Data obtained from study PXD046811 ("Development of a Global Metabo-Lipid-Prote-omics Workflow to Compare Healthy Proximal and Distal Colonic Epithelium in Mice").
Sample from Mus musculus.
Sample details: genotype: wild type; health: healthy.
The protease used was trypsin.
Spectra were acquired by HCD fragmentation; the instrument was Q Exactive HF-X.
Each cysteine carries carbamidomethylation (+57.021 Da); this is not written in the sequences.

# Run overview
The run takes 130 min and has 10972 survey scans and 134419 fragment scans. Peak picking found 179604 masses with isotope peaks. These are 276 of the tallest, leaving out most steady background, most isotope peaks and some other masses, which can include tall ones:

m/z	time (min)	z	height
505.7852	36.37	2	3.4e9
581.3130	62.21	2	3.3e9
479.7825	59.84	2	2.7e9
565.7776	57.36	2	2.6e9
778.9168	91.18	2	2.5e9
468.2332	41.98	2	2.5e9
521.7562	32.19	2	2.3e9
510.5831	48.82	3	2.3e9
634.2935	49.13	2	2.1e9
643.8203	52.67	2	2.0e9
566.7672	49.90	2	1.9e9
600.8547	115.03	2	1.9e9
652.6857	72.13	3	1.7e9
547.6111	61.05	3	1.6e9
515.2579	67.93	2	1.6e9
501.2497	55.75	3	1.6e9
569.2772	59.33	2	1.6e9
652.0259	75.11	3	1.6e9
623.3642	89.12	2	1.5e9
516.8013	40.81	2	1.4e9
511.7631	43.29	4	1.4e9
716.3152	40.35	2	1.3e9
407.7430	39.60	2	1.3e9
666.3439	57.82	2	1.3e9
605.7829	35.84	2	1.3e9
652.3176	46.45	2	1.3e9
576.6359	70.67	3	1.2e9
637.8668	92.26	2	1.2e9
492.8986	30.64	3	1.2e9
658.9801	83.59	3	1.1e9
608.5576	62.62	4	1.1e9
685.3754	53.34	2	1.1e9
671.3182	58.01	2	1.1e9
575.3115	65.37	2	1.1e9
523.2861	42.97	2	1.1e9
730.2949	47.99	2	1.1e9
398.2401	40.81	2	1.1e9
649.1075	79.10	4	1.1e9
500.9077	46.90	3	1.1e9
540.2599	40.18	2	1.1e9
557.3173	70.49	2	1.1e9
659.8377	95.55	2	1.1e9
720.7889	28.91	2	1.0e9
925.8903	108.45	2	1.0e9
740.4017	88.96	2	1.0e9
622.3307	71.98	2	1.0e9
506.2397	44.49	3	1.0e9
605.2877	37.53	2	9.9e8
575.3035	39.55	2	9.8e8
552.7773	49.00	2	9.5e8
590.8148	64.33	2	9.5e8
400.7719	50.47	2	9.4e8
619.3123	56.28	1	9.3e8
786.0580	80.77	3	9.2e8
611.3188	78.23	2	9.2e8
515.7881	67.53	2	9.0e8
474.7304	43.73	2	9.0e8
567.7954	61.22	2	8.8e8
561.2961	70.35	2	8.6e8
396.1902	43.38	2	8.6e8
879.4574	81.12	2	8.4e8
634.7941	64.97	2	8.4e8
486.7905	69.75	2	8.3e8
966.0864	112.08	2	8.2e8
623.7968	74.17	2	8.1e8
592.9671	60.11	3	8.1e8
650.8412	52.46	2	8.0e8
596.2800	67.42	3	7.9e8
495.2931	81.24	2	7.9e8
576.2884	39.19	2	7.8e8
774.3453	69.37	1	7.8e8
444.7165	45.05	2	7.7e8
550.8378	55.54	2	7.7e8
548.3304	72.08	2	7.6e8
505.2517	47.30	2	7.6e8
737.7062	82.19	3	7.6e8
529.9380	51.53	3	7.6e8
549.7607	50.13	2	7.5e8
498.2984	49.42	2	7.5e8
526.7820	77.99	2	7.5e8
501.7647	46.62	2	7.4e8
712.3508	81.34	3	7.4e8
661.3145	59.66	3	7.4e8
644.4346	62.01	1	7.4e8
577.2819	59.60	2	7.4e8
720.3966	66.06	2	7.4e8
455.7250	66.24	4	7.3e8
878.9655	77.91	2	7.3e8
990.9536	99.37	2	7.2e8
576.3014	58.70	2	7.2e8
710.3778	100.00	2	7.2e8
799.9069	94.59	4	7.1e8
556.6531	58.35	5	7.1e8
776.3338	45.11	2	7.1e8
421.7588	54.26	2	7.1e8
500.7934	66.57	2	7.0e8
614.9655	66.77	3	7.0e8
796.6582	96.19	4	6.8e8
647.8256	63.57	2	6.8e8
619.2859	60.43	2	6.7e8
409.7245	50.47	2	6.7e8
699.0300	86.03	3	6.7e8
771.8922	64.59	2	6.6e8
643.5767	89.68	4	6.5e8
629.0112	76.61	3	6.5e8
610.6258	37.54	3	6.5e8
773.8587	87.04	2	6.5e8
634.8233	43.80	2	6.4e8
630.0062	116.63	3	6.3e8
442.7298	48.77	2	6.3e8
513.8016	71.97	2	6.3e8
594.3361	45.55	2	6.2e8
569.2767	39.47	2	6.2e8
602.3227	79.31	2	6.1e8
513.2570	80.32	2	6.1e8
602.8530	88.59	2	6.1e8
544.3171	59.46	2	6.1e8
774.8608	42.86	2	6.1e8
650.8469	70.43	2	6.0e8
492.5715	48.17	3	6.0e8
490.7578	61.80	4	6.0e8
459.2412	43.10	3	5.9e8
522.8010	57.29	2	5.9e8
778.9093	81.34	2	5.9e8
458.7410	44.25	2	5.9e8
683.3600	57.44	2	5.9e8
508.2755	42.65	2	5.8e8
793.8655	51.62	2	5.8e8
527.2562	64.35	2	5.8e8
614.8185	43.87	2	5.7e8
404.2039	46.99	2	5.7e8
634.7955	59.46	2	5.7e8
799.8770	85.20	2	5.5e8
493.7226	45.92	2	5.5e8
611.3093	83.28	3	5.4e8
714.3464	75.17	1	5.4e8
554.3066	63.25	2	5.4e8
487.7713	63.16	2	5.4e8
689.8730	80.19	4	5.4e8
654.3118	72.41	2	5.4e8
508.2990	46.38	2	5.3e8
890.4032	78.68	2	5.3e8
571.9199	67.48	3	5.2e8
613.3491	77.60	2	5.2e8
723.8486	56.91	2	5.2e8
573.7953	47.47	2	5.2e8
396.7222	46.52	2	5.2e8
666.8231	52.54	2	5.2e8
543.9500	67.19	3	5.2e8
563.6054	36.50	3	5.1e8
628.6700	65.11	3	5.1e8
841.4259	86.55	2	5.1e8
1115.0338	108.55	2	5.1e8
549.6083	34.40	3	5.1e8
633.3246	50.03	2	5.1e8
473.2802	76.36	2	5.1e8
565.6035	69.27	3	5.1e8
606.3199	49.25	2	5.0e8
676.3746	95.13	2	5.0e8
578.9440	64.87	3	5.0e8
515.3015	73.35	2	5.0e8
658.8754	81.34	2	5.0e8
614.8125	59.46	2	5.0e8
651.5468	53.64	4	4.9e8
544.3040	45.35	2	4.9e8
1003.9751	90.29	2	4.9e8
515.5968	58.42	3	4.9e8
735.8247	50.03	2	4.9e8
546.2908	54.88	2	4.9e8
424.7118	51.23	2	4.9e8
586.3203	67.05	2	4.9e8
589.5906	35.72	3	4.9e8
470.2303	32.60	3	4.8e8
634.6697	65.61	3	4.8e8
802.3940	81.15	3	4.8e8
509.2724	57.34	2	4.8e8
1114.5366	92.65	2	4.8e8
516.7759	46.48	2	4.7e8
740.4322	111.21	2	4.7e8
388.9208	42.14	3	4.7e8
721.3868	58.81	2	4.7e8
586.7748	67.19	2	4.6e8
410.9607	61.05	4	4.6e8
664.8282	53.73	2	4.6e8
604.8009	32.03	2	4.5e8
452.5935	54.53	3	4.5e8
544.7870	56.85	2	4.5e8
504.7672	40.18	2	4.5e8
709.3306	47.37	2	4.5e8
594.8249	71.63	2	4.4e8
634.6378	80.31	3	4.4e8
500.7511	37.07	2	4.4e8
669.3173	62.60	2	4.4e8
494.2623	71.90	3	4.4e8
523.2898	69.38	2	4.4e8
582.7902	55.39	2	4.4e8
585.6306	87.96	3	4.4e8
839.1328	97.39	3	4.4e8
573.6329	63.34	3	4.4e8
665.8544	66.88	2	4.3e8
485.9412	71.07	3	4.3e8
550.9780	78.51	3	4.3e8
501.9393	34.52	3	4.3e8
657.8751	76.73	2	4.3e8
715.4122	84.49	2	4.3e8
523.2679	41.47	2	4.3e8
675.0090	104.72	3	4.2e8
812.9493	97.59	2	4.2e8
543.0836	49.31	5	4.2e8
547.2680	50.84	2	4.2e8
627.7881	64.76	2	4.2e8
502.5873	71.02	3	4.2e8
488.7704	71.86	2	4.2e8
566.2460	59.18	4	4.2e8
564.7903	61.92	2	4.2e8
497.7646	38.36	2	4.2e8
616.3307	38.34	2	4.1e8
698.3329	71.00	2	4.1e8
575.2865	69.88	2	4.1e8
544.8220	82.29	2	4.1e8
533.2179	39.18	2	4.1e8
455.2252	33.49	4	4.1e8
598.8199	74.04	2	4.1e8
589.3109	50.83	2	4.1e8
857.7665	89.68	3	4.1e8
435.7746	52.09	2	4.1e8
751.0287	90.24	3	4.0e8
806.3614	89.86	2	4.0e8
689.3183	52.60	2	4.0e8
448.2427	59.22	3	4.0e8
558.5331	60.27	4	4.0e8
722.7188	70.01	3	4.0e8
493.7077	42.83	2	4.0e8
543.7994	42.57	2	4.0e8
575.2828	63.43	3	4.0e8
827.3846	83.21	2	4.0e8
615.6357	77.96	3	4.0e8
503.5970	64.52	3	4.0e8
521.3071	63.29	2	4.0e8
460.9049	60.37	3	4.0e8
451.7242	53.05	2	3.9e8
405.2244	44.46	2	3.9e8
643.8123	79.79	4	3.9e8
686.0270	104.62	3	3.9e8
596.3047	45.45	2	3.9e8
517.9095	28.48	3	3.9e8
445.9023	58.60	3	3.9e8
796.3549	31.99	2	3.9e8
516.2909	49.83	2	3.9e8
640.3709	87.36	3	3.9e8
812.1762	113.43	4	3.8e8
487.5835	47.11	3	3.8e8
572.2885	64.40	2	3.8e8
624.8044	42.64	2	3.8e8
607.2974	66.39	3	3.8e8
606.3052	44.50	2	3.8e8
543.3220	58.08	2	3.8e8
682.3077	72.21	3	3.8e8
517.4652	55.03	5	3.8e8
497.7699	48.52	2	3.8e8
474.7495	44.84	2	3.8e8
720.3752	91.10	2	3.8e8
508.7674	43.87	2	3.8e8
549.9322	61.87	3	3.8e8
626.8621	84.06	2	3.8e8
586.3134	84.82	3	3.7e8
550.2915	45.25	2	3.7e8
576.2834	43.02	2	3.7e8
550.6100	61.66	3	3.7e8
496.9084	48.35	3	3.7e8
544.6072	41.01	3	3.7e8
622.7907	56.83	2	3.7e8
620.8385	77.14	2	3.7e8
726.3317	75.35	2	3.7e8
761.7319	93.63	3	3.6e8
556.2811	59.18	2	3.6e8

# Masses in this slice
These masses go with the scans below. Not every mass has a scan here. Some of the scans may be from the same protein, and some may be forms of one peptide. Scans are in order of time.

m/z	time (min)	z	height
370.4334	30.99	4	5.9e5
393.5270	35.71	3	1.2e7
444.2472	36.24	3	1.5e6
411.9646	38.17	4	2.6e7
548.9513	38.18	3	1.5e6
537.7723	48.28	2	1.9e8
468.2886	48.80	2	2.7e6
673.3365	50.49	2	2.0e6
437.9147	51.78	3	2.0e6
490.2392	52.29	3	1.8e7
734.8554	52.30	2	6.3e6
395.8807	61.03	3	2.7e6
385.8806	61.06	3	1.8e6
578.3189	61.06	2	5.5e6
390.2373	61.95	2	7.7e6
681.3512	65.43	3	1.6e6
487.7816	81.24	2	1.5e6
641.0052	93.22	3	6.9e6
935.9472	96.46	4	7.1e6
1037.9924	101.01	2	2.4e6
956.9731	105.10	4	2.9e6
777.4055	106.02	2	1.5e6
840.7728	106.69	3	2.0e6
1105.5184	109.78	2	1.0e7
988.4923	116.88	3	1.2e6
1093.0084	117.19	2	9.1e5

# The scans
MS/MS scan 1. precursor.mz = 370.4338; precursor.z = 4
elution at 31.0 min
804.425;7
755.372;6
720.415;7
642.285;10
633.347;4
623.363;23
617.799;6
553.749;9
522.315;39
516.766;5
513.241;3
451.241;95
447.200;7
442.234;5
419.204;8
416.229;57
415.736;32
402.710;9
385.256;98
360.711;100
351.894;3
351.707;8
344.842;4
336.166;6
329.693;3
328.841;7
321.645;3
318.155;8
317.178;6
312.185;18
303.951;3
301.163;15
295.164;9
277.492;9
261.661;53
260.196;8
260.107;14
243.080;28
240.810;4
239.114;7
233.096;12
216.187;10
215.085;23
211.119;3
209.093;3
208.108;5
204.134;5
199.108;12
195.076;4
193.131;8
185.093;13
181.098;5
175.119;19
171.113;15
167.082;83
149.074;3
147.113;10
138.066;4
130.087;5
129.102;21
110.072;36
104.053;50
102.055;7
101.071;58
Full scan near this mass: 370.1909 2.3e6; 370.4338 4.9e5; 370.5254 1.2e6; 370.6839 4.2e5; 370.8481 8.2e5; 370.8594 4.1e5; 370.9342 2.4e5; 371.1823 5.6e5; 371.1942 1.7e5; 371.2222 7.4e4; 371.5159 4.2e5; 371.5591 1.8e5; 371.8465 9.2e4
Fragment matches: y1+ +K (147.113), y2+ +G (204.134), y9++ (553.749), y10++ +K (617.799), y1-H2O+ (129.102), y1-NH3+ (130.087), immonium Q (101.071), immonium M (104.053)
Peptide matches: {"IMKDLDQCRDGK": "highly likely, 90%"}
Protein: Protein S100-A10 (S100a10, P08207)

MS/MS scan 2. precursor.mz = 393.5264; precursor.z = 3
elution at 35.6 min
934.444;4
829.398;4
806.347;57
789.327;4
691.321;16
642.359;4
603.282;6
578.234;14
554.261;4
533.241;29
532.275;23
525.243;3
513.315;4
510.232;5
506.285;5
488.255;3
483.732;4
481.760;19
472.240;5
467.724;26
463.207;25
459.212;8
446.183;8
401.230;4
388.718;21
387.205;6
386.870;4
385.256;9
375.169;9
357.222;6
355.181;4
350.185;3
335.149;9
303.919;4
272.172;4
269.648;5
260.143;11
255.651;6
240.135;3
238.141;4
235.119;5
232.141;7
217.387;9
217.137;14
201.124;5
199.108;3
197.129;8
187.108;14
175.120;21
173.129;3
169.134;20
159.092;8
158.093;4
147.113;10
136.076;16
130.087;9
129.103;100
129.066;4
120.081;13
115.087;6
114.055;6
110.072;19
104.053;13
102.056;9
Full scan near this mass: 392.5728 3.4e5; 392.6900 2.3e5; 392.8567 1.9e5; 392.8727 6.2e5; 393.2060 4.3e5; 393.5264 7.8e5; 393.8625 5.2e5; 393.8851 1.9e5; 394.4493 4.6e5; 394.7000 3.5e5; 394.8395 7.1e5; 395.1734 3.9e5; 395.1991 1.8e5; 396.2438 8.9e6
Fragment matches: y1+ +R (175.120), y2+ +C (335.149), y3+ +Q (463.207), y4+ +D (578.234), y5+ +L (691.321), y6+ +D (806.347), y7+ +K (934.444), y7++ (467.724), y8++ +M (533.241), b4+ (488.255), y1-NH3+ (158.093), y3-NH3+ (446.183), y6-NH3+ (789.327), y7-NH3++ (459.212), a2+ (217.137), int MKD (375.169), int KDLD (472.240), immonium M (104.053)
Peptide matches: {"IMKDLDQCR": "almost certain, 99%"}
Protein: Protein S100-A10 (S100a10, P08207)

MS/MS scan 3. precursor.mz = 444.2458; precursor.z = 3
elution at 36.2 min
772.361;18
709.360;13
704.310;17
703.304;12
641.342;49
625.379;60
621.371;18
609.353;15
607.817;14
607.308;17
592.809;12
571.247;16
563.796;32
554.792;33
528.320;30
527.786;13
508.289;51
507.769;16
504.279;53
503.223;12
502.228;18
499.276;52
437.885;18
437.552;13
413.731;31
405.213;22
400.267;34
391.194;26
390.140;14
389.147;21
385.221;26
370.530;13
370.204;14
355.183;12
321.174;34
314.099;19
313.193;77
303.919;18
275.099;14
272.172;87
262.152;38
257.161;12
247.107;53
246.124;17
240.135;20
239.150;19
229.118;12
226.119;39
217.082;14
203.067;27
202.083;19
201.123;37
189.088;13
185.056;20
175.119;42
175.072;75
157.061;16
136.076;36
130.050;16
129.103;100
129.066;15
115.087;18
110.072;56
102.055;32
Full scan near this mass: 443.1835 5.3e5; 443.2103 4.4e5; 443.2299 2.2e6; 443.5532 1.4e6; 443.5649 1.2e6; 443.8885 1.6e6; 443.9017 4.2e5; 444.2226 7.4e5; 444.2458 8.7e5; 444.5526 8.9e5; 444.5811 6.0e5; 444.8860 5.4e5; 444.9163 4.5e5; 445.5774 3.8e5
Fragment matches: y1+ +R (175.119), y2+ +P (272.172), y5+ +HTV (609.353), b2+ +SS (175.072), b2-H2O+ (157.061), immonium H (110.072)
Peptide matches: {"SSTPLHVHTVPR": "more likely than not, 65%", "KQVSEHIAVYR with an M+1 precursor": "less likely, 5%", "none of these": "less likely, 30%"}
Protein: Transcription factor ETV6 (Etv6, P97360), if the peptide is right

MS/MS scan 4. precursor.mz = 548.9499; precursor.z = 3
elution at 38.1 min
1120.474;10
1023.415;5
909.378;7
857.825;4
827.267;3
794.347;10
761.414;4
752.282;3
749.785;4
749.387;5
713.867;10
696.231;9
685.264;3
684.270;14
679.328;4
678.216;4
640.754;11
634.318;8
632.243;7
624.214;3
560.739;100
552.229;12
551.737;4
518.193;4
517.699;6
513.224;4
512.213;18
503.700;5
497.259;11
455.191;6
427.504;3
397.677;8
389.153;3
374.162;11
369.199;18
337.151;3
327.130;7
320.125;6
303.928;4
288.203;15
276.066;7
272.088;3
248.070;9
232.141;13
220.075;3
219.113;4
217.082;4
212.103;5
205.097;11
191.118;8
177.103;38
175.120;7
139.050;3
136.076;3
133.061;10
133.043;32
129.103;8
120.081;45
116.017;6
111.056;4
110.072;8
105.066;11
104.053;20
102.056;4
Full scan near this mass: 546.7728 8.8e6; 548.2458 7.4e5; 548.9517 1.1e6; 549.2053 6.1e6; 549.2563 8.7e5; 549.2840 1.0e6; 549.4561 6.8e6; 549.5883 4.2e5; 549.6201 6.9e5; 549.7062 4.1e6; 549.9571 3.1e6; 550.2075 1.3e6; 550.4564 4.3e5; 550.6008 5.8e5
Fragment matches: y1+ +R (175.120), y2+ +L (288.203), y6+ (761.414), y12++ (713.867), y13++ +A (749.387), b2+ +FA (219.113), b12++ (679.328), a2+ (191.118), immonium E (102.056), immonium H (110.072), immonium F (120.081)
Peptide matches: {"FAGDKDHLTKEDLR": "highly likely, 90%"}
Protein: Protein S100-A10 (S100a10, P08207)

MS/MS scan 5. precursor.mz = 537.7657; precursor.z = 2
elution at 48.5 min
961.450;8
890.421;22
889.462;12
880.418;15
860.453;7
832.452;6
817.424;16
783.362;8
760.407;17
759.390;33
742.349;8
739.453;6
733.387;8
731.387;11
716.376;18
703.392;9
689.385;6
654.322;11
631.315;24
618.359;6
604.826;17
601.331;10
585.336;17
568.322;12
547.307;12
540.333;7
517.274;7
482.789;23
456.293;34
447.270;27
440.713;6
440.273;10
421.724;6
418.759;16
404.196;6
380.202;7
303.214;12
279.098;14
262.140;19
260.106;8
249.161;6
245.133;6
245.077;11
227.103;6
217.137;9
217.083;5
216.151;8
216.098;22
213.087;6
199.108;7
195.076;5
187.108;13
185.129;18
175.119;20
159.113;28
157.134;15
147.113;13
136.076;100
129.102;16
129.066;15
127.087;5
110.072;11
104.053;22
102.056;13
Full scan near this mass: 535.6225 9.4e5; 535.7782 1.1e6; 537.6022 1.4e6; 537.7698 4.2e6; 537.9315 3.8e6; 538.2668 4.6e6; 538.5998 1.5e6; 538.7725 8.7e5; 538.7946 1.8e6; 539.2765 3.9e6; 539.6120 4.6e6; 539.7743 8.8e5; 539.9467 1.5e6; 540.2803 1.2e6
Fragment matches: y1+ +R (175.119), y4+ +PAL (456.293), y5+ +E (585.336), y6+ +M (716.376), y7+ +T (817.424), b2+ +AG (129.066), immonium E (102.056), immonium M (104.053)
Peptide matches: {"AGETMEPALR": "almost certain, 99%"}
Protein: Uridine-cytidine kinase-like 1 (Uckl1, Q91YL3)
Likely interfering peptide: LAMQNLNDR, 2+, precursor 537.77. Ions: b2+ (185.129), y4+ (517.274), y5+ (631.315), y7+ (890.421), y8+ (961.450)

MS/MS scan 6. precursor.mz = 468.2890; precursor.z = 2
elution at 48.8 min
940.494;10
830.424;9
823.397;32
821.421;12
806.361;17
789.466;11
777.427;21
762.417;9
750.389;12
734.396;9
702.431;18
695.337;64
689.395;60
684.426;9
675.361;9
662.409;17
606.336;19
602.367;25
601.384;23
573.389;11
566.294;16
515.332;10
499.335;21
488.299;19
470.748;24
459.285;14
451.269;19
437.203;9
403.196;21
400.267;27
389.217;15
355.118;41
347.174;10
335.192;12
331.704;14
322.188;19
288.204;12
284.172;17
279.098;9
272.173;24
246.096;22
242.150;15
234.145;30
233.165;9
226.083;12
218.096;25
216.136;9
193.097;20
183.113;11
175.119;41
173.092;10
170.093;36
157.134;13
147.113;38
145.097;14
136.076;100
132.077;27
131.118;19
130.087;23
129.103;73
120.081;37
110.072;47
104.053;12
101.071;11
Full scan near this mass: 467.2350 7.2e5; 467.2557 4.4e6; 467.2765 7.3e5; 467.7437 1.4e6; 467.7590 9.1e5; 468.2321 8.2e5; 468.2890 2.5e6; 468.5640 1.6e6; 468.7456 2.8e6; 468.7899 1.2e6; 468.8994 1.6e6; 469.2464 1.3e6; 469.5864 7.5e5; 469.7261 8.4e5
Fragment matches: y1+ +K (147.113), y2+ +S (234.145), y3+ +T (335.192), b4+ (488.299), b5+ +L (601.384), b6+ +T (702.431), b7+ +S (789.466), y1-H2O+ (129.103), y1-NH3+ (130.087), y2-H2O+ (216.136), b6-H2O+ (684.426), a5+ (573.389), parent-H2O++ (459.285), immonium F (120.081)
Peptide matches: {"RALFLTSK": "almost certain, 98%"}
Protein: Integrin alpha-5 (Itga5, P11688)
Likely interfering peptide: NQGYYDYVKPR, 3+, precursor 468.23. Ions: y1+ (175.119), y2+ (272.173), y3+ (400.267), y4+ (499.335), y6+ (777.427), y7+ (940.494)

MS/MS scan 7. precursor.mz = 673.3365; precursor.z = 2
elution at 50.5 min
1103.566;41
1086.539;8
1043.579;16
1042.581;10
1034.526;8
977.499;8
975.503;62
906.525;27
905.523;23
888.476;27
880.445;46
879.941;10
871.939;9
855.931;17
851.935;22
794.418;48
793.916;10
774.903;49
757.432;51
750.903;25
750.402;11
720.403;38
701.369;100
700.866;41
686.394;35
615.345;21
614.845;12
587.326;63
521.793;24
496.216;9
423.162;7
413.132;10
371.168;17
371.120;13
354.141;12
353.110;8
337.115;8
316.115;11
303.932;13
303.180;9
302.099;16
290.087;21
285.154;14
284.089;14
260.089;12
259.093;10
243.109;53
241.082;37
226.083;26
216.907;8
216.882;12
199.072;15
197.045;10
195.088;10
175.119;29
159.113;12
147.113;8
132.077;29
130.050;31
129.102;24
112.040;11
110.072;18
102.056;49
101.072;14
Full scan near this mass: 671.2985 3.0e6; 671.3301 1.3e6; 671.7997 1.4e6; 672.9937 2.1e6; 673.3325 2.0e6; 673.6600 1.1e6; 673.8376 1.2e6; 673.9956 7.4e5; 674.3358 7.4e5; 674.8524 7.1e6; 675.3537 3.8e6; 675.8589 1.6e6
Fragment matches: y1+ +R (175.119), y3+ +GA (303.180), y6+ +GNL (587.326), y7+ +V (686.394), y8+ +A (757.432), y9+ +M (888.476), y10+ +S (975.503), y11+ +Q (1103.566), b2+ +NQ (243.109), b3+ +Q (371.168), y11-NH3+ (1086.539), b2-NH3+ (226.083), b3-NH3+ (354.141), int GNL (285.154), immonium Q (101.072)
Peptide matches: {"NQQSMAVGNLGAR": "almost certain, 99%"}
Protein: Tyrosine-protein phosphatase non-receptor type 9 (Ptpn9, O35239)

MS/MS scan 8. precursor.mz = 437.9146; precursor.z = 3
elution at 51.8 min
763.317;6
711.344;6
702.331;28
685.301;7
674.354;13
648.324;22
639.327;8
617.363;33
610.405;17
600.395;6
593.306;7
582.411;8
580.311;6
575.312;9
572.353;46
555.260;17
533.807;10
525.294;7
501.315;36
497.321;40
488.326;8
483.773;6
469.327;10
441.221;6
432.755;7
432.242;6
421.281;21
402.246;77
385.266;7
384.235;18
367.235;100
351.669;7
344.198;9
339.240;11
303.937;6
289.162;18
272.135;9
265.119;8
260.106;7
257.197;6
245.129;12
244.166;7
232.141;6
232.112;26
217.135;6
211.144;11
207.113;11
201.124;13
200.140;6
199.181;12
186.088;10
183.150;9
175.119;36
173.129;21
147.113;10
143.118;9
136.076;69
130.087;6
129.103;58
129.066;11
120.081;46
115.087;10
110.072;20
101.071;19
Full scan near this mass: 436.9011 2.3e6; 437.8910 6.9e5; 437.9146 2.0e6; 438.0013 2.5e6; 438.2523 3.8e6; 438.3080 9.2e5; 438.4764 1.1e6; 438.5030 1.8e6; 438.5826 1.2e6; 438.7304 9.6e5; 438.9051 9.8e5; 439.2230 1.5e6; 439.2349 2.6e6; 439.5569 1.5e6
Fragment matches: y1+ +R (175.119), y3+ +HE (441.221), y4+ +N (555.260), y5+ +F (702.331), y5++ (351.669), b4+ (384.235), b5+ +L (497.321), b6+ +I (610.405), y5-NH3+ (685.301), a5+ (469.327), a6+ (582.411), parent-NH3+++ (432.242), immonium H (110.072), immonium F (120.081)
Peptide matches: {"RGVALIFNHER": "almost certain, 99%"}
Protein: Caspase-6 (Casp6, O08738)

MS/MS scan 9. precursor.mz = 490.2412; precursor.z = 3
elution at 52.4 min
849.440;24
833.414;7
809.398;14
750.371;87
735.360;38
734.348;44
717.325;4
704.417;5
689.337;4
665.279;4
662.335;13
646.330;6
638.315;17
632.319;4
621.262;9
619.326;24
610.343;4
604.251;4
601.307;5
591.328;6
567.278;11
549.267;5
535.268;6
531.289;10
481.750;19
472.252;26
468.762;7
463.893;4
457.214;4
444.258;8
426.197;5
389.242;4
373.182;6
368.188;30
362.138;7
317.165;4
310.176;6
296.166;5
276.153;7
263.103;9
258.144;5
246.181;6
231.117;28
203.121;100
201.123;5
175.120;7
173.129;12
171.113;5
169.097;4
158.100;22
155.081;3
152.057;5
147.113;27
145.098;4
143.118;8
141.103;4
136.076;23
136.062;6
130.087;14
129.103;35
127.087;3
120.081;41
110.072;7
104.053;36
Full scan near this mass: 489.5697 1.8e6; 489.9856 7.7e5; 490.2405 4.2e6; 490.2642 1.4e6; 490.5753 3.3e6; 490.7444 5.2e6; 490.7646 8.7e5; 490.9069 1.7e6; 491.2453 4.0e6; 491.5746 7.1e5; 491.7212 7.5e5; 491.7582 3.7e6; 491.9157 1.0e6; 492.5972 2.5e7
Fragment matches: y1+ +K (147.113), y2+ +Y (310.176), y4+ +EQ (567.278), y5+ +A (638.315), y6++ +P (368.188), b3+ +SRE (373.182), b4+ +V (472.252), b5+ +F (619.326), b6+ +D (734.348), y1-H2O+ (129.103), y1-NH3+ (130.087), y4-H2O+ (549.267), b5-H2O+ (601.307), b6-NH3+ (717.325), a4+ (444.258), a5+ (591.328), int PAEQ (426.197), immonium F (120.081), immonium Y (136.076)
Peptide matches: {"SREVFDPAEQYK": "almost certain, 99%"}
Protein: Caspase-6 (Casp6, O08738)

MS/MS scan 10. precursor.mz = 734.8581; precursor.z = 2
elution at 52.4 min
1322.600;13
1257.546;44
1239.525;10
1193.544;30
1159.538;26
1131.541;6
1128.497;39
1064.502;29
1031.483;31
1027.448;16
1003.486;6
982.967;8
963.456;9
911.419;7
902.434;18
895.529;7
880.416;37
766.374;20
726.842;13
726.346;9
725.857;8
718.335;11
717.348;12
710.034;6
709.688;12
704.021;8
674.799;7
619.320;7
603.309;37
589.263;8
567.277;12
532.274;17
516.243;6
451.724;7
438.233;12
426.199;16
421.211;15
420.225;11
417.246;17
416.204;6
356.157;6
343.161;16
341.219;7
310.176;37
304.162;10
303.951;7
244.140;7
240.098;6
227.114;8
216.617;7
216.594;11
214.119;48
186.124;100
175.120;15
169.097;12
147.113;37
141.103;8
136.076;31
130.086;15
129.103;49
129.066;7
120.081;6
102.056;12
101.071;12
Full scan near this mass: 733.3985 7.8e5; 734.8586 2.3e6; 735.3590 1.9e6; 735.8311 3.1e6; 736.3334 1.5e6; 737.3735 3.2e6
Same neutral mass as scan 9, at another charge and at about the same time. Recurring here: that scan's b5+, y1+, y2+ and y4+.
Fragment matches: y1+ +K (147.113), y2+ +Y (310.176), y3+ +Q (438.233), y4+ +E (567.277), b2+ +SR (244.140), b5+ +EVF (619.320), b7++ +DP (416.204), b8+ +A (902.434), b8++ (451.724), b9+ +E (1031.483), b9++ (516.243), b10+ +Q (1159.538), b11+ +Y (1322.600), y1-H2O+ (129.103), y1-NH3+ (130.086), y3-H2O+ (420.225), y3-NH3+ (421.211), y6-NH3+ (718.335), b2-NH3+ (227.114), b3-NH3+ (356.157), a9+ (1003.486), a10+ (1131.541), parent-H2O++ (725.857), parent-NH3++ (726.346), int PAEQ (426.199), int PAEQY (589.263), immonium Q (101.071), immonium E (102.056), immonium F (120.081), immonium Y (136.076), parent-NH3++ 13C (726.842)
Peptide matches: {"SREVFDPAEQYK": "almost certain, 99%"}
Protein: Caspase-6 (Casp6, O08738)
Likely interfering peptide: NVETM(ox)NYADIER, 2+, precursor 735.83. Ions: y1+ (175.120), b2+ (214.119), y2+ (304.162), b3+ (343.161), y3+ (417.246), y4+ (532.274), y5+ (603.309), y6+ (766.374), y7+ (880.416), y8+ (1027.448), y9+ (1128.497), y10+ (1257.546)

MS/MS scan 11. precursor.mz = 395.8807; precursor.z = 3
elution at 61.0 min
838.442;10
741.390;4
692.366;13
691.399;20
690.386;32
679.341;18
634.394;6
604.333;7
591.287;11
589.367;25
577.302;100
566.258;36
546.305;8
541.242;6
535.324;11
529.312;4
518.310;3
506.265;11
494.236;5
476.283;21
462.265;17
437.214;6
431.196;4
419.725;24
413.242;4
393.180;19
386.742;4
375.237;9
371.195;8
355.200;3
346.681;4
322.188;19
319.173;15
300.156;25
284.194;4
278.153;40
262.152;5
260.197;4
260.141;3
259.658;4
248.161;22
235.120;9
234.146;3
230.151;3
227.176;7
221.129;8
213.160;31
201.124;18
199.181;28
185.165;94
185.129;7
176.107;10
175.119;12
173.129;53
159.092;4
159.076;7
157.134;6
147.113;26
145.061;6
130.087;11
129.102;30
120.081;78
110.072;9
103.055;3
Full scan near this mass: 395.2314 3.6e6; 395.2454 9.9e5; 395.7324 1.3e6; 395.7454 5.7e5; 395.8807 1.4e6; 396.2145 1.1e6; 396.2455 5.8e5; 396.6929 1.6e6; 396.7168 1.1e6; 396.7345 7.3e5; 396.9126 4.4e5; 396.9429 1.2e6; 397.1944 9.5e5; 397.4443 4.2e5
Fragment matches: y1+ +K (147.113), y2+ +T (248.161), y5+ +LQD (604.333), y6+ +H (741.390), y6++ (371.195), y7+ +P (838.442), y7++ (419.725), y1-H2O+ (129.102), y1-NH3+ (130.087), y2-H2O+ (230.151), a2+ (221.129), immonium H (110.072), immonium F (120.081)
Peptide matches: {"FTVPHLQDTK": "almost certain, 99%"}
Protein: Integrin alpha-5 (Itga5, P11688)
Likely interfering peptide: VLAIDMK, 2+, precursor 395.23. Ions: b2+ (213.160), y2+ (278.153), y3+ (393.180), y4+ (506.265), y5+ (577.302), y6+ (690.386)

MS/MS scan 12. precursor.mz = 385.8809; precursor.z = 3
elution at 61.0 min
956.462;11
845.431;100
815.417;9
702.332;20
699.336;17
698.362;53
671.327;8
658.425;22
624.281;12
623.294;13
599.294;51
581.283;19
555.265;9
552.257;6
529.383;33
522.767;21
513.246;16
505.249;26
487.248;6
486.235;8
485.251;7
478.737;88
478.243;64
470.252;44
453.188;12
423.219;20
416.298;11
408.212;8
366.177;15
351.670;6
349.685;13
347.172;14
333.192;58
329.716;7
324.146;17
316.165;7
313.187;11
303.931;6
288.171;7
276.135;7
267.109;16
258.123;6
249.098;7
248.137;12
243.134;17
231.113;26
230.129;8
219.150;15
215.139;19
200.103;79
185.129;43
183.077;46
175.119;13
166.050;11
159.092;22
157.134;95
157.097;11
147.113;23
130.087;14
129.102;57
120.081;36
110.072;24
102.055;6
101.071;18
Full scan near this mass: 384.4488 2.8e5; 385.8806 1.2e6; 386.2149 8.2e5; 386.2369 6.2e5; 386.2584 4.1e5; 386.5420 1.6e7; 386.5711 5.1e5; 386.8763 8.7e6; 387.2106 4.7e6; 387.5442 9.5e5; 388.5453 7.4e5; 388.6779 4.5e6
Against scan 8, this peptide measures about 156.10 Da lighter. Shared peaks include that scan's y1+, y4+, y5+ and y5++.
Fragment matches: y1+ +R (175.119), y4+ +NHE (555.265), y5+ +F (702.332), y5++ (351.670), y6+ +I (815.417), y6++ (408.212), b2+ +GV (157.097), a2+ (129.102), immonium E (102.055), immonium H (110.072), immonium F (120.081)
Peptide matches: {"GVALIFNHER": "highly likely, 90%"}
Protein: Caspase-6 (Casp6, O08738)
Likely interfering peptide: LAQFVEHWK, 3+, precursor 386.54. Ions: y1+ (147.113), b2+ (185.129), b3+ (313.187), y2+ (333.192), y3+ (470.252), y4+ (599.294), y5+ (698.362), y6+ (845.431)

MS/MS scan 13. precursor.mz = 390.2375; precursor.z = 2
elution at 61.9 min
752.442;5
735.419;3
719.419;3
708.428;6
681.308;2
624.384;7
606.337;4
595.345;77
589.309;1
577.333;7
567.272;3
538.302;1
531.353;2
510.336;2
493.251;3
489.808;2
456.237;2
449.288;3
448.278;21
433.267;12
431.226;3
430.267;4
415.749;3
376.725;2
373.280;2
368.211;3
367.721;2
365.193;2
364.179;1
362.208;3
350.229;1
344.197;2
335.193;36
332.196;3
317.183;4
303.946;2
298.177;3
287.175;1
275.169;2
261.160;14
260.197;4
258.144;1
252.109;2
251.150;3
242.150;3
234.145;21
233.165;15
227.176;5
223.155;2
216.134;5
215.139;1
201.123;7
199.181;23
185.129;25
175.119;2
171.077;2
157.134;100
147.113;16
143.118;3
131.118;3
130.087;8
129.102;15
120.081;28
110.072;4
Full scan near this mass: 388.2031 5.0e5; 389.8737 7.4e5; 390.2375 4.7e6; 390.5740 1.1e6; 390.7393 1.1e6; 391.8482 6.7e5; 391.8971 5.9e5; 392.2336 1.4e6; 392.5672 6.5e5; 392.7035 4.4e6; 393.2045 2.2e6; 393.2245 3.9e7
Against scan 6, this peptide measures about 156.10 Da lighter. The peaks in common include that scan's y1+, y2+ and y3+. Shifted by that mass: that scan's b4+ to 332.196 (b3+ here).
Fragment matches: y1+ +K (147.113), y2+ +S (234.145), y3+ +T (335.193), y4+ +L (448.278), y5+ +F (595.345), y5++ (298.177), y6+ +L (708.428), b2+ +AL (185.129), b3+ +F (332.196), y1-H2O+ (129.102), y1-NH3+ (130.087), y2-H2O+ (216.134), y3-H2O+ (317.183), y4-H2O+ (430.267), y5-H2O+ (577.333), a2+ (157.134), int LT (215.139), int LF-CO (233.165), int LF (261.160), int FLT-H2O (344.197), int FLT (362.208), immonium F (120.081)
Peptide matches: {"ALFLTSK": "almost certain, 99%"}
Protein: Integrin alpha-5 (Itga5, P11688)

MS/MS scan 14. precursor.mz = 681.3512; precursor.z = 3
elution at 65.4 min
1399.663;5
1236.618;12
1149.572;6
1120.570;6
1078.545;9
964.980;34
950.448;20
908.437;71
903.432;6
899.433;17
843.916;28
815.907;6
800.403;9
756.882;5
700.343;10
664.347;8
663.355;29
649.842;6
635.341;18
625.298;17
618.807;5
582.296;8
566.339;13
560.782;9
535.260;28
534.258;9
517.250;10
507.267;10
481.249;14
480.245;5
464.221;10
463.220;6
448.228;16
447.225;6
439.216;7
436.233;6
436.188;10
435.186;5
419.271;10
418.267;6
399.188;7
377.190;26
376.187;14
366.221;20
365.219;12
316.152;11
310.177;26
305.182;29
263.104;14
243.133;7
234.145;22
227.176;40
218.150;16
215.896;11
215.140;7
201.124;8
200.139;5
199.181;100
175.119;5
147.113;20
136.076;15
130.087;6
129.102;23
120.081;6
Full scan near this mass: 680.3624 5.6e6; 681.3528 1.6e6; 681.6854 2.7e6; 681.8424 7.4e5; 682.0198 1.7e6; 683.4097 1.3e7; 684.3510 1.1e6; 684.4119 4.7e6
Fragment matches: y1+ +K (147.113), y2+ +Y (310.177), y3+ +E (439.216), y5+ +PV (635.341), y8+ +GEE (950.448), y9+ +K (1078.545), y10+ +A (1149.572), y11+ +S (1236.618), y11++ (618.807), y12+ +Y (1399.663), y12++ (700.343), y13++ +L (756.882), y14++ +S (800.403), y15++ +S (843.916), y16++ +E (908.437), y17++ +L (964.980), b2+ +IL (227.176), y1-H2O+ (129.102), y1-NH3+ (130.087), y16-H2O++ (899.433), a2+ (199.181), int AK (200.139), int SL (201.124), int LE-CO (215.140), int LE (243.133), immonium Y (136.076)
Peptide matches: {"ILESSLYSAKGEEPVEYK": "almost certain, 99%"}
Protein: Integrin alpha-5 (Itga5, P11688)

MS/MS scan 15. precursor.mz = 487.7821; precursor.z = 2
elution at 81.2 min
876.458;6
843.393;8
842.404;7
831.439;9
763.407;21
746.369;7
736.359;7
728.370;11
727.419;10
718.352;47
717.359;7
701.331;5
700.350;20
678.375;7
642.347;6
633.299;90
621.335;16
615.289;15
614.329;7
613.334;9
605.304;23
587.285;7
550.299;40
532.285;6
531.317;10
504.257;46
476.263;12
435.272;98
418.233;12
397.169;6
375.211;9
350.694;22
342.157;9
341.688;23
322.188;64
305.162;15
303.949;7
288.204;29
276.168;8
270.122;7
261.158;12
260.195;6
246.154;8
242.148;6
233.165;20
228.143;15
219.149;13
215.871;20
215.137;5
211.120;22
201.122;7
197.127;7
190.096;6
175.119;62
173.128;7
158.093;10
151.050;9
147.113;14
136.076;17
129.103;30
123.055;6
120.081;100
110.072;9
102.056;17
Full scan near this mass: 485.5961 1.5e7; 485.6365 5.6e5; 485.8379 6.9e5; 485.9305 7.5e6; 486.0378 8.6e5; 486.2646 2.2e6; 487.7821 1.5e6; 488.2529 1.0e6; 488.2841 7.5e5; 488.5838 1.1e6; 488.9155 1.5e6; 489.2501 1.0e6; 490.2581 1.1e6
Fragment matches: y1+ +R (175.119), y2+ +L (288.204), b6+ (550.299), y1-NH3+ (158.093), b6-H2O+ (532.285), immonium H (110.072)
Peptide matches: {"GPGLPQHLR": "less likely, 20%", "APKM(ox)RSIR": "less likely, 15%", "none of these": "more likely than not, 65%"}
Protein: Uncharacterized protein (4930426L09Rik, Q9D5L1), if the peptide is right

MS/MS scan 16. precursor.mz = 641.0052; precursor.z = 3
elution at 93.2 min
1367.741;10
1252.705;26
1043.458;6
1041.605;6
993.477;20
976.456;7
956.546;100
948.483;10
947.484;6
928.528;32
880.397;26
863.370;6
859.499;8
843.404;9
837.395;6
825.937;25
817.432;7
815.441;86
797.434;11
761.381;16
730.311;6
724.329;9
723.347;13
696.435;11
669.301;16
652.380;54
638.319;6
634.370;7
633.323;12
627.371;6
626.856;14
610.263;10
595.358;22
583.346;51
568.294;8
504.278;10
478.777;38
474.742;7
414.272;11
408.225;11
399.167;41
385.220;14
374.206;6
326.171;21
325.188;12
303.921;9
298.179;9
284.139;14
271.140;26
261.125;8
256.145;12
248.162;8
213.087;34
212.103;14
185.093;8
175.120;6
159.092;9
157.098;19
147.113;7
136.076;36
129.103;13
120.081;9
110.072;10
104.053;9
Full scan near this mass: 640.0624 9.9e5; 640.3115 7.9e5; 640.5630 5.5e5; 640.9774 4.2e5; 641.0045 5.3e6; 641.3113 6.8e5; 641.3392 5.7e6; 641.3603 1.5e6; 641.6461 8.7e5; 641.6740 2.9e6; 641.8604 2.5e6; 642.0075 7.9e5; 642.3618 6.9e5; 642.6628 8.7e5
Fragment matches: y1+ +K (147.113), y2+ +T (248.162), y3+ +H (385.220), y5+ +PL (595.358), y5++ (298.179), y6+ +G (652.380), y7+ +Y (815.441), y7++ (408.225), y8+ +L (928.528), y9+ +I (1041.605), y11+ +PN (1252.705), y11++ (626.856), y12+ +D (1367.741), y14++ +PW (825.937), b2+ +VG (157.098), b3+ +N (271.140), b6+ +PWD (669.301), b8+ +PN (880.397), b9+ +I (993.477), y6-H2O+ (634.370), y7-H2O+ (797.434), y14-NH3++ (817.432), b8-NH3+ (863.370), b9-NH3+ (976.456), a2+ (129.103), int DP-CO (185.093), int NP (212.103), int DP (213.087), int PW-CO (256.145), int PW (284.139), int PNI (325.188), int PWD (399.167), int PWDPN (610.263), int PWDPNI (723.347), immonium H (110.072), immonium Y (136.076), immonium W (159.092)
Peptide matches: {"VGNPWDPNILYGPLHTK": "almost certain, 99%"}
Protein: Alpha-aminoadipic semialdehyde dehydrogenase (Aldh7a1, Q9DBF1)

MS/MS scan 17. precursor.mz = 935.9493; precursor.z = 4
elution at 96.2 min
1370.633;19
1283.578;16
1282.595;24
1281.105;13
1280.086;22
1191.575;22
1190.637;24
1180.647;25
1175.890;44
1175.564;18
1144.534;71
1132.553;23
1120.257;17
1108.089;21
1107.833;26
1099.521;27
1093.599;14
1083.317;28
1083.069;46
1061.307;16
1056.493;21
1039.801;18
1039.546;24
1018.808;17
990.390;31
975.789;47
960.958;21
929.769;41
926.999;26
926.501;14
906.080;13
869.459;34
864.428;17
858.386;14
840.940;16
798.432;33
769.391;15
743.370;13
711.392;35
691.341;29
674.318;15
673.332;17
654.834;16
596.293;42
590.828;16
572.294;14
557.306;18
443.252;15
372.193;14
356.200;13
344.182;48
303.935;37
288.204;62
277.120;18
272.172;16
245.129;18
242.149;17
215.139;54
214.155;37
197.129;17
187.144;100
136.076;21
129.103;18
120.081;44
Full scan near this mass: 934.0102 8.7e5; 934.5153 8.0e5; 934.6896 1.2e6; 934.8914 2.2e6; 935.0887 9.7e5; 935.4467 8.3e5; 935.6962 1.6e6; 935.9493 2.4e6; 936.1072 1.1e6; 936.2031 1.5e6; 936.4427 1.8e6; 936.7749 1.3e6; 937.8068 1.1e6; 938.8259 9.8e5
Fragment matches: y2+ +LR (288.204), y5+ +PGD (557.306), y7+ +GE (743.370), y7++ (372.193), y8+ +D (858.386), y11+ +PHV (1191.575), y11++ (596.293), y18++ (960.958), y27+++ (975.789), y28+++ +E (1018.808), y29+++ +I (1056.493), y30+++ +E (1099.521), y32+++ +EV (1175.564), b2+ +TL (215.139), b3+ +E (344.182), b4+ +V (443.252), b5+ +E (572.294), b2-H2O+ (197.129), a2+ (187.144), immonium F (120.081), immonium Y (136.076), y32+++ 13C (1175.890)
Peptide matches: {"TLEVEIEPGVRDGMEYPFIGEGEPHVDGEPGDLR with an M+2 precursor": "highly likely, 90%"}

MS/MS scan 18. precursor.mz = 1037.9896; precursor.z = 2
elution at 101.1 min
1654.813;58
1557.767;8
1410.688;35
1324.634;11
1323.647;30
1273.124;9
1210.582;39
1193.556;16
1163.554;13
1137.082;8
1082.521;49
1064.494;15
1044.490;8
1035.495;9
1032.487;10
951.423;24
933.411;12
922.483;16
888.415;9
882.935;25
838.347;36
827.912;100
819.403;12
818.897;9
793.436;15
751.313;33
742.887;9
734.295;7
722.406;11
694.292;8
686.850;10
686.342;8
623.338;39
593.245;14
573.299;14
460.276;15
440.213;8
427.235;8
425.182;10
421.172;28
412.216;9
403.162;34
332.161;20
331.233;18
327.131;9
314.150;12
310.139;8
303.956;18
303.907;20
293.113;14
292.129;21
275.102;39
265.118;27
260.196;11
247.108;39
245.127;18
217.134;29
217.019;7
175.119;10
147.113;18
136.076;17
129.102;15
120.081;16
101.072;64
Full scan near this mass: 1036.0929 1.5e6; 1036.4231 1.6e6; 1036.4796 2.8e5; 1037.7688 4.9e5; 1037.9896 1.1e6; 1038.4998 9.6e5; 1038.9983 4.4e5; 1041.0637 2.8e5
Fragment matches: y1+ +K (147.113), y2+ +L (260.196), y3+ +A (331.233), y4+ +E (460.276), y5+ +Y (623.338), y6+ +V (722.406), y7+ +A (793.436), y8+ +E (922.483), y9+ +C (1082.521), y10+ +Q (1210.582), y11+ +L (1323.647), y12+ +S (1410.688), y13+ +F (1557.767), y14+ +P (1654.813), y14++ (827.912), b2+ +EY (293.113), b3+ +Q (421.172), y1-H2O+ (129.102), y9-H2O+ (1064.494), y10-NH3+ (1193.556), y14-H2O++ (818.897), y14-NH3++ (819.403), y15-H2O++ (882.935), b2-H2O+ (275.102), b3-H2O+ (403.162), a2+ (265.118), int PF-CO (217.134), int PF (245.127), int YQ (292.129), int PFS-H2O (314.150), int PFS (332.161), int PFSLQ (573.299), immonium Q (101.072), immonium F (120.081), immonium Y (136.076)
Peptide matches: {"EYQPFSLQCEAVYEALK": "almost certain, 99%"}
Protein: Integrin alpha-5 (Itga5, P11688)

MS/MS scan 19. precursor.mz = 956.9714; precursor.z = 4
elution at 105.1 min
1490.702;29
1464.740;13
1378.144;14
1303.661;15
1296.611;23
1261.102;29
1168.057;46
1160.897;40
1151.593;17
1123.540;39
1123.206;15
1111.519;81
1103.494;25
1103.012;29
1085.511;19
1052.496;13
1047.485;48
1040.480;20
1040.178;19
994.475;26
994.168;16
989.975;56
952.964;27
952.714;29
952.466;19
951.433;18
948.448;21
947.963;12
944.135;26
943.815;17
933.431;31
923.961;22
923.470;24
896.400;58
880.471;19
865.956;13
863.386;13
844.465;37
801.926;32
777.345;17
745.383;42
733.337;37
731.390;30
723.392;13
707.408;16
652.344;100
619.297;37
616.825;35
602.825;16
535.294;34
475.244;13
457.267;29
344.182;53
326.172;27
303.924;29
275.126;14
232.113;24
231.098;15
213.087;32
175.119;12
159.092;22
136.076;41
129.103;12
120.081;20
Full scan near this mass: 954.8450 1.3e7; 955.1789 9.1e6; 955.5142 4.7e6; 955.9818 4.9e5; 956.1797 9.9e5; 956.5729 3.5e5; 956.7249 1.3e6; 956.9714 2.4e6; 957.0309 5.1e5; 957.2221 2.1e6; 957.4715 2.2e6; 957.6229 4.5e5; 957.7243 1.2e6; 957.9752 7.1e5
Fragment matches: y1+ +R (175.119), y4+ +WGG (475.244), y6+ +GS (619.297), y7+ +N (733.337), y8+ +Y (896.400), y10+ +GV (1052.496), y17++ (933.431), y18++ +L (989.975), y19++ +D (1047.485), y20++ +Q (1111.519), y21++ +L (1168.057), y22++ +W (1261.102), y23++ +A (1296.611), y24++ +Y (1378.144), y26++ +PQ (1490.702), y28+++ +HH (1085.511), y29+++ +I (1123.206), y30+++ +L (1160.897), b15++ (923.961), b24+++ (944.135), y20-NH3++ (1103.012), parent-H2O++++ (952.466), parent-NH3++++ (952.714), int HH (275.126), immonium Y (136.076), immonium W (159.092), parent-NH3++++ 13C (952.964), y29+++ 13C (1123.540)
Peptide matches: {"(carb)-STLLIHHPQYAWLQDLGLREDNEGVYNGSWGGR": "less likely, 30%", "none of these": "more likely than not, 70%"}
Protein: Alpha-aminoadipic semialdehyde dehydrogenase (Aldh7a1, Q9DBF1), if the peptide is right

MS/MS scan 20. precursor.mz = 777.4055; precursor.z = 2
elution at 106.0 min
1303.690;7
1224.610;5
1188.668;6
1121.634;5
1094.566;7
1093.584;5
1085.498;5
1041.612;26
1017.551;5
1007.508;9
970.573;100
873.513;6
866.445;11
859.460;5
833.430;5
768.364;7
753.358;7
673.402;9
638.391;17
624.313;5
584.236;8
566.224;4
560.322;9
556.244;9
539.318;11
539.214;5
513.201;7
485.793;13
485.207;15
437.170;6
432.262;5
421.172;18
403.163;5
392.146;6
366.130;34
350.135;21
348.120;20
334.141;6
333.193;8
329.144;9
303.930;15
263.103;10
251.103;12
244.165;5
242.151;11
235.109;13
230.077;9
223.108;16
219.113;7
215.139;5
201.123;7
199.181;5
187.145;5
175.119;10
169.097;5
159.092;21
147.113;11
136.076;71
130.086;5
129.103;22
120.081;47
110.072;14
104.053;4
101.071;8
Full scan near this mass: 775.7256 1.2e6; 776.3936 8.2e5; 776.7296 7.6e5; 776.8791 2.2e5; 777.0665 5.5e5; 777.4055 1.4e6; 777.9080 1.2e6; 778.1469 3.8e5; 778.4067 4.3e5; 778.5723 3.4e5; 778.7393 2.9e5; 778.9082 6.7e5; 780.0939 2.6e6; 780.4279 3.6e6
Fragment matches: y1+ +K (147.113), y2+ +W (333.193), y3+ +V (432.262), y4+ +Q (560.322), y5+ +L (673.402), y7+ +SL (873.513), y8+ +P (970.573), y8++ (485.793), y9+ +A (1041.612), y10+ +F (1188.668), b2+ +YS (251.103), b3+ +D (366.130), b4+ +F (513.201), b5+ +A (584.236), y1-H2O+ (129.103), y1-NH3+ (130.086), b3-H2O+ (348.120), b5-H2O+ (566.224), a2+ (223.108), a4+ (485.207), a5+ (556.244), int AP (169.097), int SL (201.123), int FA (219.113), int DF-CO (235.109), int LQ (242.151), int DF (263.103), int DFA (334.141), int SDF (350.135), int SDFA (421.172), int PSLLQ (539.318), int PSLLQV (638.391), immonium Q (101.071), immonium F (120.081), immonium Y (136.076), immonium W (159.092)
Peptide matches: {"YSDFAPSLLQVWK": "almost certain, 99%"}
Protein: Regulator of nonsense transcripts 2 (Upf2, A2AT37)
Likely interfering peptide: NDVMNLLESAGFSR, 2+, precursor 776.88. Ions: y1+ (175.119), b2+ (230.077), b3+ (329.144), y6+ (624.313), y7+ (753.358), y11+ (1224.610)

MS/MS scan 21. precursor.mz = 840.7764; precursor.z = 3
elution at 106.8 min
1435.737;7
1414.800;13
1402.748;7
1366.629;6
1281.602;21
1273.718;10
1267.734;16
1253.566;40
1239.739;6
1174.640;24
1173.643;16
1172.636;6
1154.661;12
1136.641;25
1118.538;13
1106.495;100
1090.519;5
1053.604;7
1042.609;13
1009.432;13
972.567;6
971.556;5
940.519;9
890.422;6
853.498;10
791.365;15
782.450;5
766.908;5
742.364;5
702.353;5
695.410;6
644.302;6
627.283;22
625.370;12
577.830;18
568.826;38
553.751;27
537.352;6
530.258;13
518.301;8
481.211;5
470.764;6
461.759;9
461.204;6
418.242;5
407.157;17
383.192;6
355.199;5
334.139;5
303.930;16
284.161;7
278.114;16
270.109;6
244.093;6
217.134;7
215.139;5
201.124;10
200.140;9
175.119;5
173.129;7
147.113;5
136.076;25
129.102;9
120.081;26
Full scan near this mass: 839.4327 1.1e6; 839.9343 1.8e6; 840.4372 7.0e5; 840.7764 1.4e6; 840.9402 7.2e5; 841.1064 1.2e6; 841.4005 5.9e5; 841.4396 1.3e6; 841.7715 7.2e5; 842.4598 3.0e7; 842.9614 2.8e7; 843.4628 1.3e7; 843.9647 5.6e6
Fragment matches: y1+ +R (175.119), y4+ +PEE (530.258), y5+ +N (644.302), y6+ +F (791.365), y8+ +SM (1009.432), y9+ +P (1106.495), y9++ (553.751), y10+ +F (1253.566), y10++ (627.283), y11+ +I (1366.629), b5+ (537.352), b7+ +SA (695.410), b8+ +S (782.450), b9+ +A (853.498), b10+ +S (940.519), b10++ (470.764), b11+ +L (1053.604), b12+ +T (1154.661), b12++ (577.830), b13+ +I (1267.734), b14+ +F (1414.800), b9-H2O++ (418.242), b10-H2O++ (461.759), b11-H2O++ (518.301), b12-H2O+ (1136.641), b12-H2O++ (568.826), b13-H2O++ (625.370), a13+ (1239.739), int IS-CO (173.129), int IS (201.124), int LT (215.139), immonium F (120.081)
Peptide matches: {"GRPIISASASLTIFPSMFNPEER": "highly likely, 90%"}
Protein: Integrin alpha-5 (Itga5, P11688)

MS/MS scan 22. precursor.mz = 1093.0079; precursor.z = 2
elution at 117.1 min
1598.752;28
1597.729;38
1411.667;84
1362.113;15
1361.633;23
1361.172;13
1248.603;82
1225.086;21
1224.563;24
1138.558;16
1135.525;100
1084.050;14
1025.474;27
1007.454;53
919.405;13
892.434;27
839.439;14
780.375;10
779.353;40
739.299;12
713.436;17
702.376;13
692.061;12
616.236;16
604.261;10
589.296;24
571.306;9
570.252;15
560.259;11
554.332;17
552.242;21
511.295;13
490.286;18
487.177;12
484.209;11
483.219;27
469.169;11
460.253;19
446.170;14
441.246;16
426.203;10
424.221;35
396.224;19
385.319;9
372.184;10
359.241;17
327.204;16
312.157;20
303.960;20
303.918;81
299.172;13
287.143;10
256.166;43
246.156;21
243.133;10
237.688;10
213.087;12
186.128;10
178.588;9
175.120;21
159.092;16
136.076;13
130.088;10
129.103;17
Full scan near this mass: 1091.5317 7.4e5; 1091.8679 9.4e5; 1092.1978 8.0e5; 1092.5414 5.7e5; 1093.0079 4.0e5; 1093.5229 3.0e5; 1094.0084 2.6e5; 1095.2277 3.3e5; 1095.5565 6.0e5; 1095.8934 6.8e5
Fragment matches: y1+ +R (175.120), y2+ +A (246.156), y3+ +L (359.241), y4+ +M (490.286), y6+ +CE (779.353), y7+ +L (892.434), y8+ +D (1007.454), y9+ +Q (1135.525), y10+ +I (1248.603), y11+ +Y (1411.667), y12+ +W (1597.729), b2-H2O+ (213.087), b3-H2O+ (312.157), b4-H2O+ (426.203), b5-H2O+ (483.219), b5-NH3+ (484.209), b6-H2O+ (570.252), b8-H2O+ (919.405), int TVNG (372.184), immonium Y (136.076), immonium W (159.092)
Peptide matches: {"ETVNGSWYIQDLCEMLAR": "almost certain, 99%"}
Protein: Caspase-6 (Casp6, O08738)

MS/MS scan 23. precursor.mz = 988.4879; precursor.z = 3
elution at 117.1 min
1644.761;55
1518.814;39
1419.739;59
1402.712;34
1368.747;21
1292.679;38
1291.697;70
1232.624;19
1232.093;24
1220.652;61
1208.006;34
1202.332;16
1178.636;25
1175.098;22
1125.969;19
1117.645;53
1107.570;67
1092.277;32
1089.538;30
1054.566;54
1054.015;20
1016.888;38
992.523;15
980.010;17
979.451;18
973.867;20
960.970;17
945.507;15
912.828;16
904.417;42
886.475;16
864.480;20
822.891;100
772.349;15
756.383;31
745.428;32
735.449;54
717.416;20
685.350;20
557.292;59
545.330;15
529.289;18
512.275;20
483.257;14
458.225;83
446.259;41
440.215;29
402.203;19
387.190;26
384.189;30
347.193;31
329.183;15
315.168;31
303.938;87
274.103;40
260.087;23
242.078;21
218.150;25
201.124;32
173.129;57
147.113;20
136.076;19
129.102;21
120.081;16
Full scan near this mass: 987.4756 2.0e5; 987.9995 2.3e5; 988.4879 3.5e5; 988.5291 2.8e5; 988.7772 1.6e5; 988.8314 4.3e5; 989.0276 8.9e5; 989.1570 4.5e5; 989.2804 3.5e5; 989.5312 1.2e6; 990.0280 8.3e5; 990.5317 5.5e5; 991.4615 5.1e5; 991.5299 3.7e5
Fragment matches: y1+ +K (147.113), y2+ +A (218.150), y7+ (886.475), y14+ (1644.761), y14++ (822.891), y15++ +Y (904.417), y16++ +L (960.970), y18++ +SV (1054.015), y19++ +A (1089.538), y22++ +DGL (1232.093), b2+ +SI (201.124), b3+ +N (315.168), b4+ +S (402.203), y1-H2O+ (129.102), b4-H2O+ (384.189), b5-H2O+ (483.257), a2+ (173.129), int GLAS (329.183), immonium F (120.081), immonium Y (136.076)
Peptide matches: {"SINSVDGLASVLYPGCDTLDKVFMYAK": "highly likely, 90%"}
Protein: Fatty acid CoA ligase Acsl3 (Acsl3, Q9CZW4)

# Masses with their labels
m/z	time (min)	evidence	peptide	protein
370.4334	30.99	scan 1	IMKDLDQCRDGK	S100a10
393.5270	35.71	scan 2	IMKDLDQCR	S100a10
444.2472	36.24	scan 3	SSTPLHVHTVPR (uncertain)	Etv6, if the peptide is right
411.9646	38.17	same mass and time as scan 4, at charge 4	FAGDKDHLTKEDLR	S100a10
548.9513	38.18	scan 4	FAGDKDHLTKEDLR	S100a10
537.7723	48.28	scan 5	AGETMEPALR	Uckl1
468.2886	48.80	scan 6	RALFLTSK	Itga5
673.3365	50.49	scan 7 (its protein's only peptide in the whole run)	NQQSMAVGNLGAR	Ptpn9 (rests on one peptide)
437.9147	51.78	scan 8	RGVALIFNHER	Casp6
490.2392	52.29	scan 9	SREVFDPAEQYK	Casp6
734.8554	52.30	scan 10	SREVFDPAEQYK	Casp6
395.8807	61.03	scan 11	FTVPHLQDTK	Itga5
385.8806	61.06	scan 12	GVALIFNHER	Casp6
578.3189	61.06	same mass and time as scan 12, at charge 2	GVALIFNHER	Casp6
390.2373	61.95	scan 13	ALFLTSK	Itga5
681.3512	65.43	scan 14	ILESSLYSAKGEEPVEYK	Itga5
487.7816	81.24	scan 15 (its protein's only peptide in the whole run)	GPGLPQHLR (only a guess)	Uncharacterized protein (Q9D5L1), if the peptide is right (rests on one peptide)
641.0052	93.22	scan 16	VGNPWDPNILYGPLHTK	Aldh7a1
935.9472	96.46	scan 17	TLEVEIEPGVRDGMEYPFIGEGEPHVDGEPGDLR with an M+2 precursor	-
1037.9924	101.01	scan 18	EYQPFSLQCEAVYEALK	Itga5
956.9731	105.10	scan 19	(carb)-STLLIHHPQYAWLQDLGLREDNEGVYNGSWGGR (only a guess)	Aldh7a1, if the peptide is right
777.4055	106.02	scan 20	YSDFAPSLLQVWK	Upf2
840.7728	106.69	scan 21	GRPIISASASLTIFPSMFNPEER	Itga5
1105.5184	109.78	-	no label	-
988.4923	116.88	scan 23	SINSVDGLASVLYPGCDTLDKVFMYAK	Acsl3
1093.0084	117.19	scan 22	ETVNGSWYIQDLCEMLAR	Casp6

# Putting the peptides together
- Scans 1, 2 and 4: 3 peptides of Protein S100-A10 (S100a10, P08207). These scans cover residues 19-32 and 55-66 of its 97 residues.
- Scans 6, 11, 13, 14, 18 and 21: 6 peptides of Integrin alpha-5 (Itga5, P11688). These scans cover residues 123-140, 492-514, 562-569, 752-761 and 953-969 of its 1053 residues.
- Scans 8, 9, 10, 12 and 22: 4 peptides of Caspase-6 (Casp6, O08738). These scans cover residues 10-21, 27-37 and 203-220 of its 276 residues.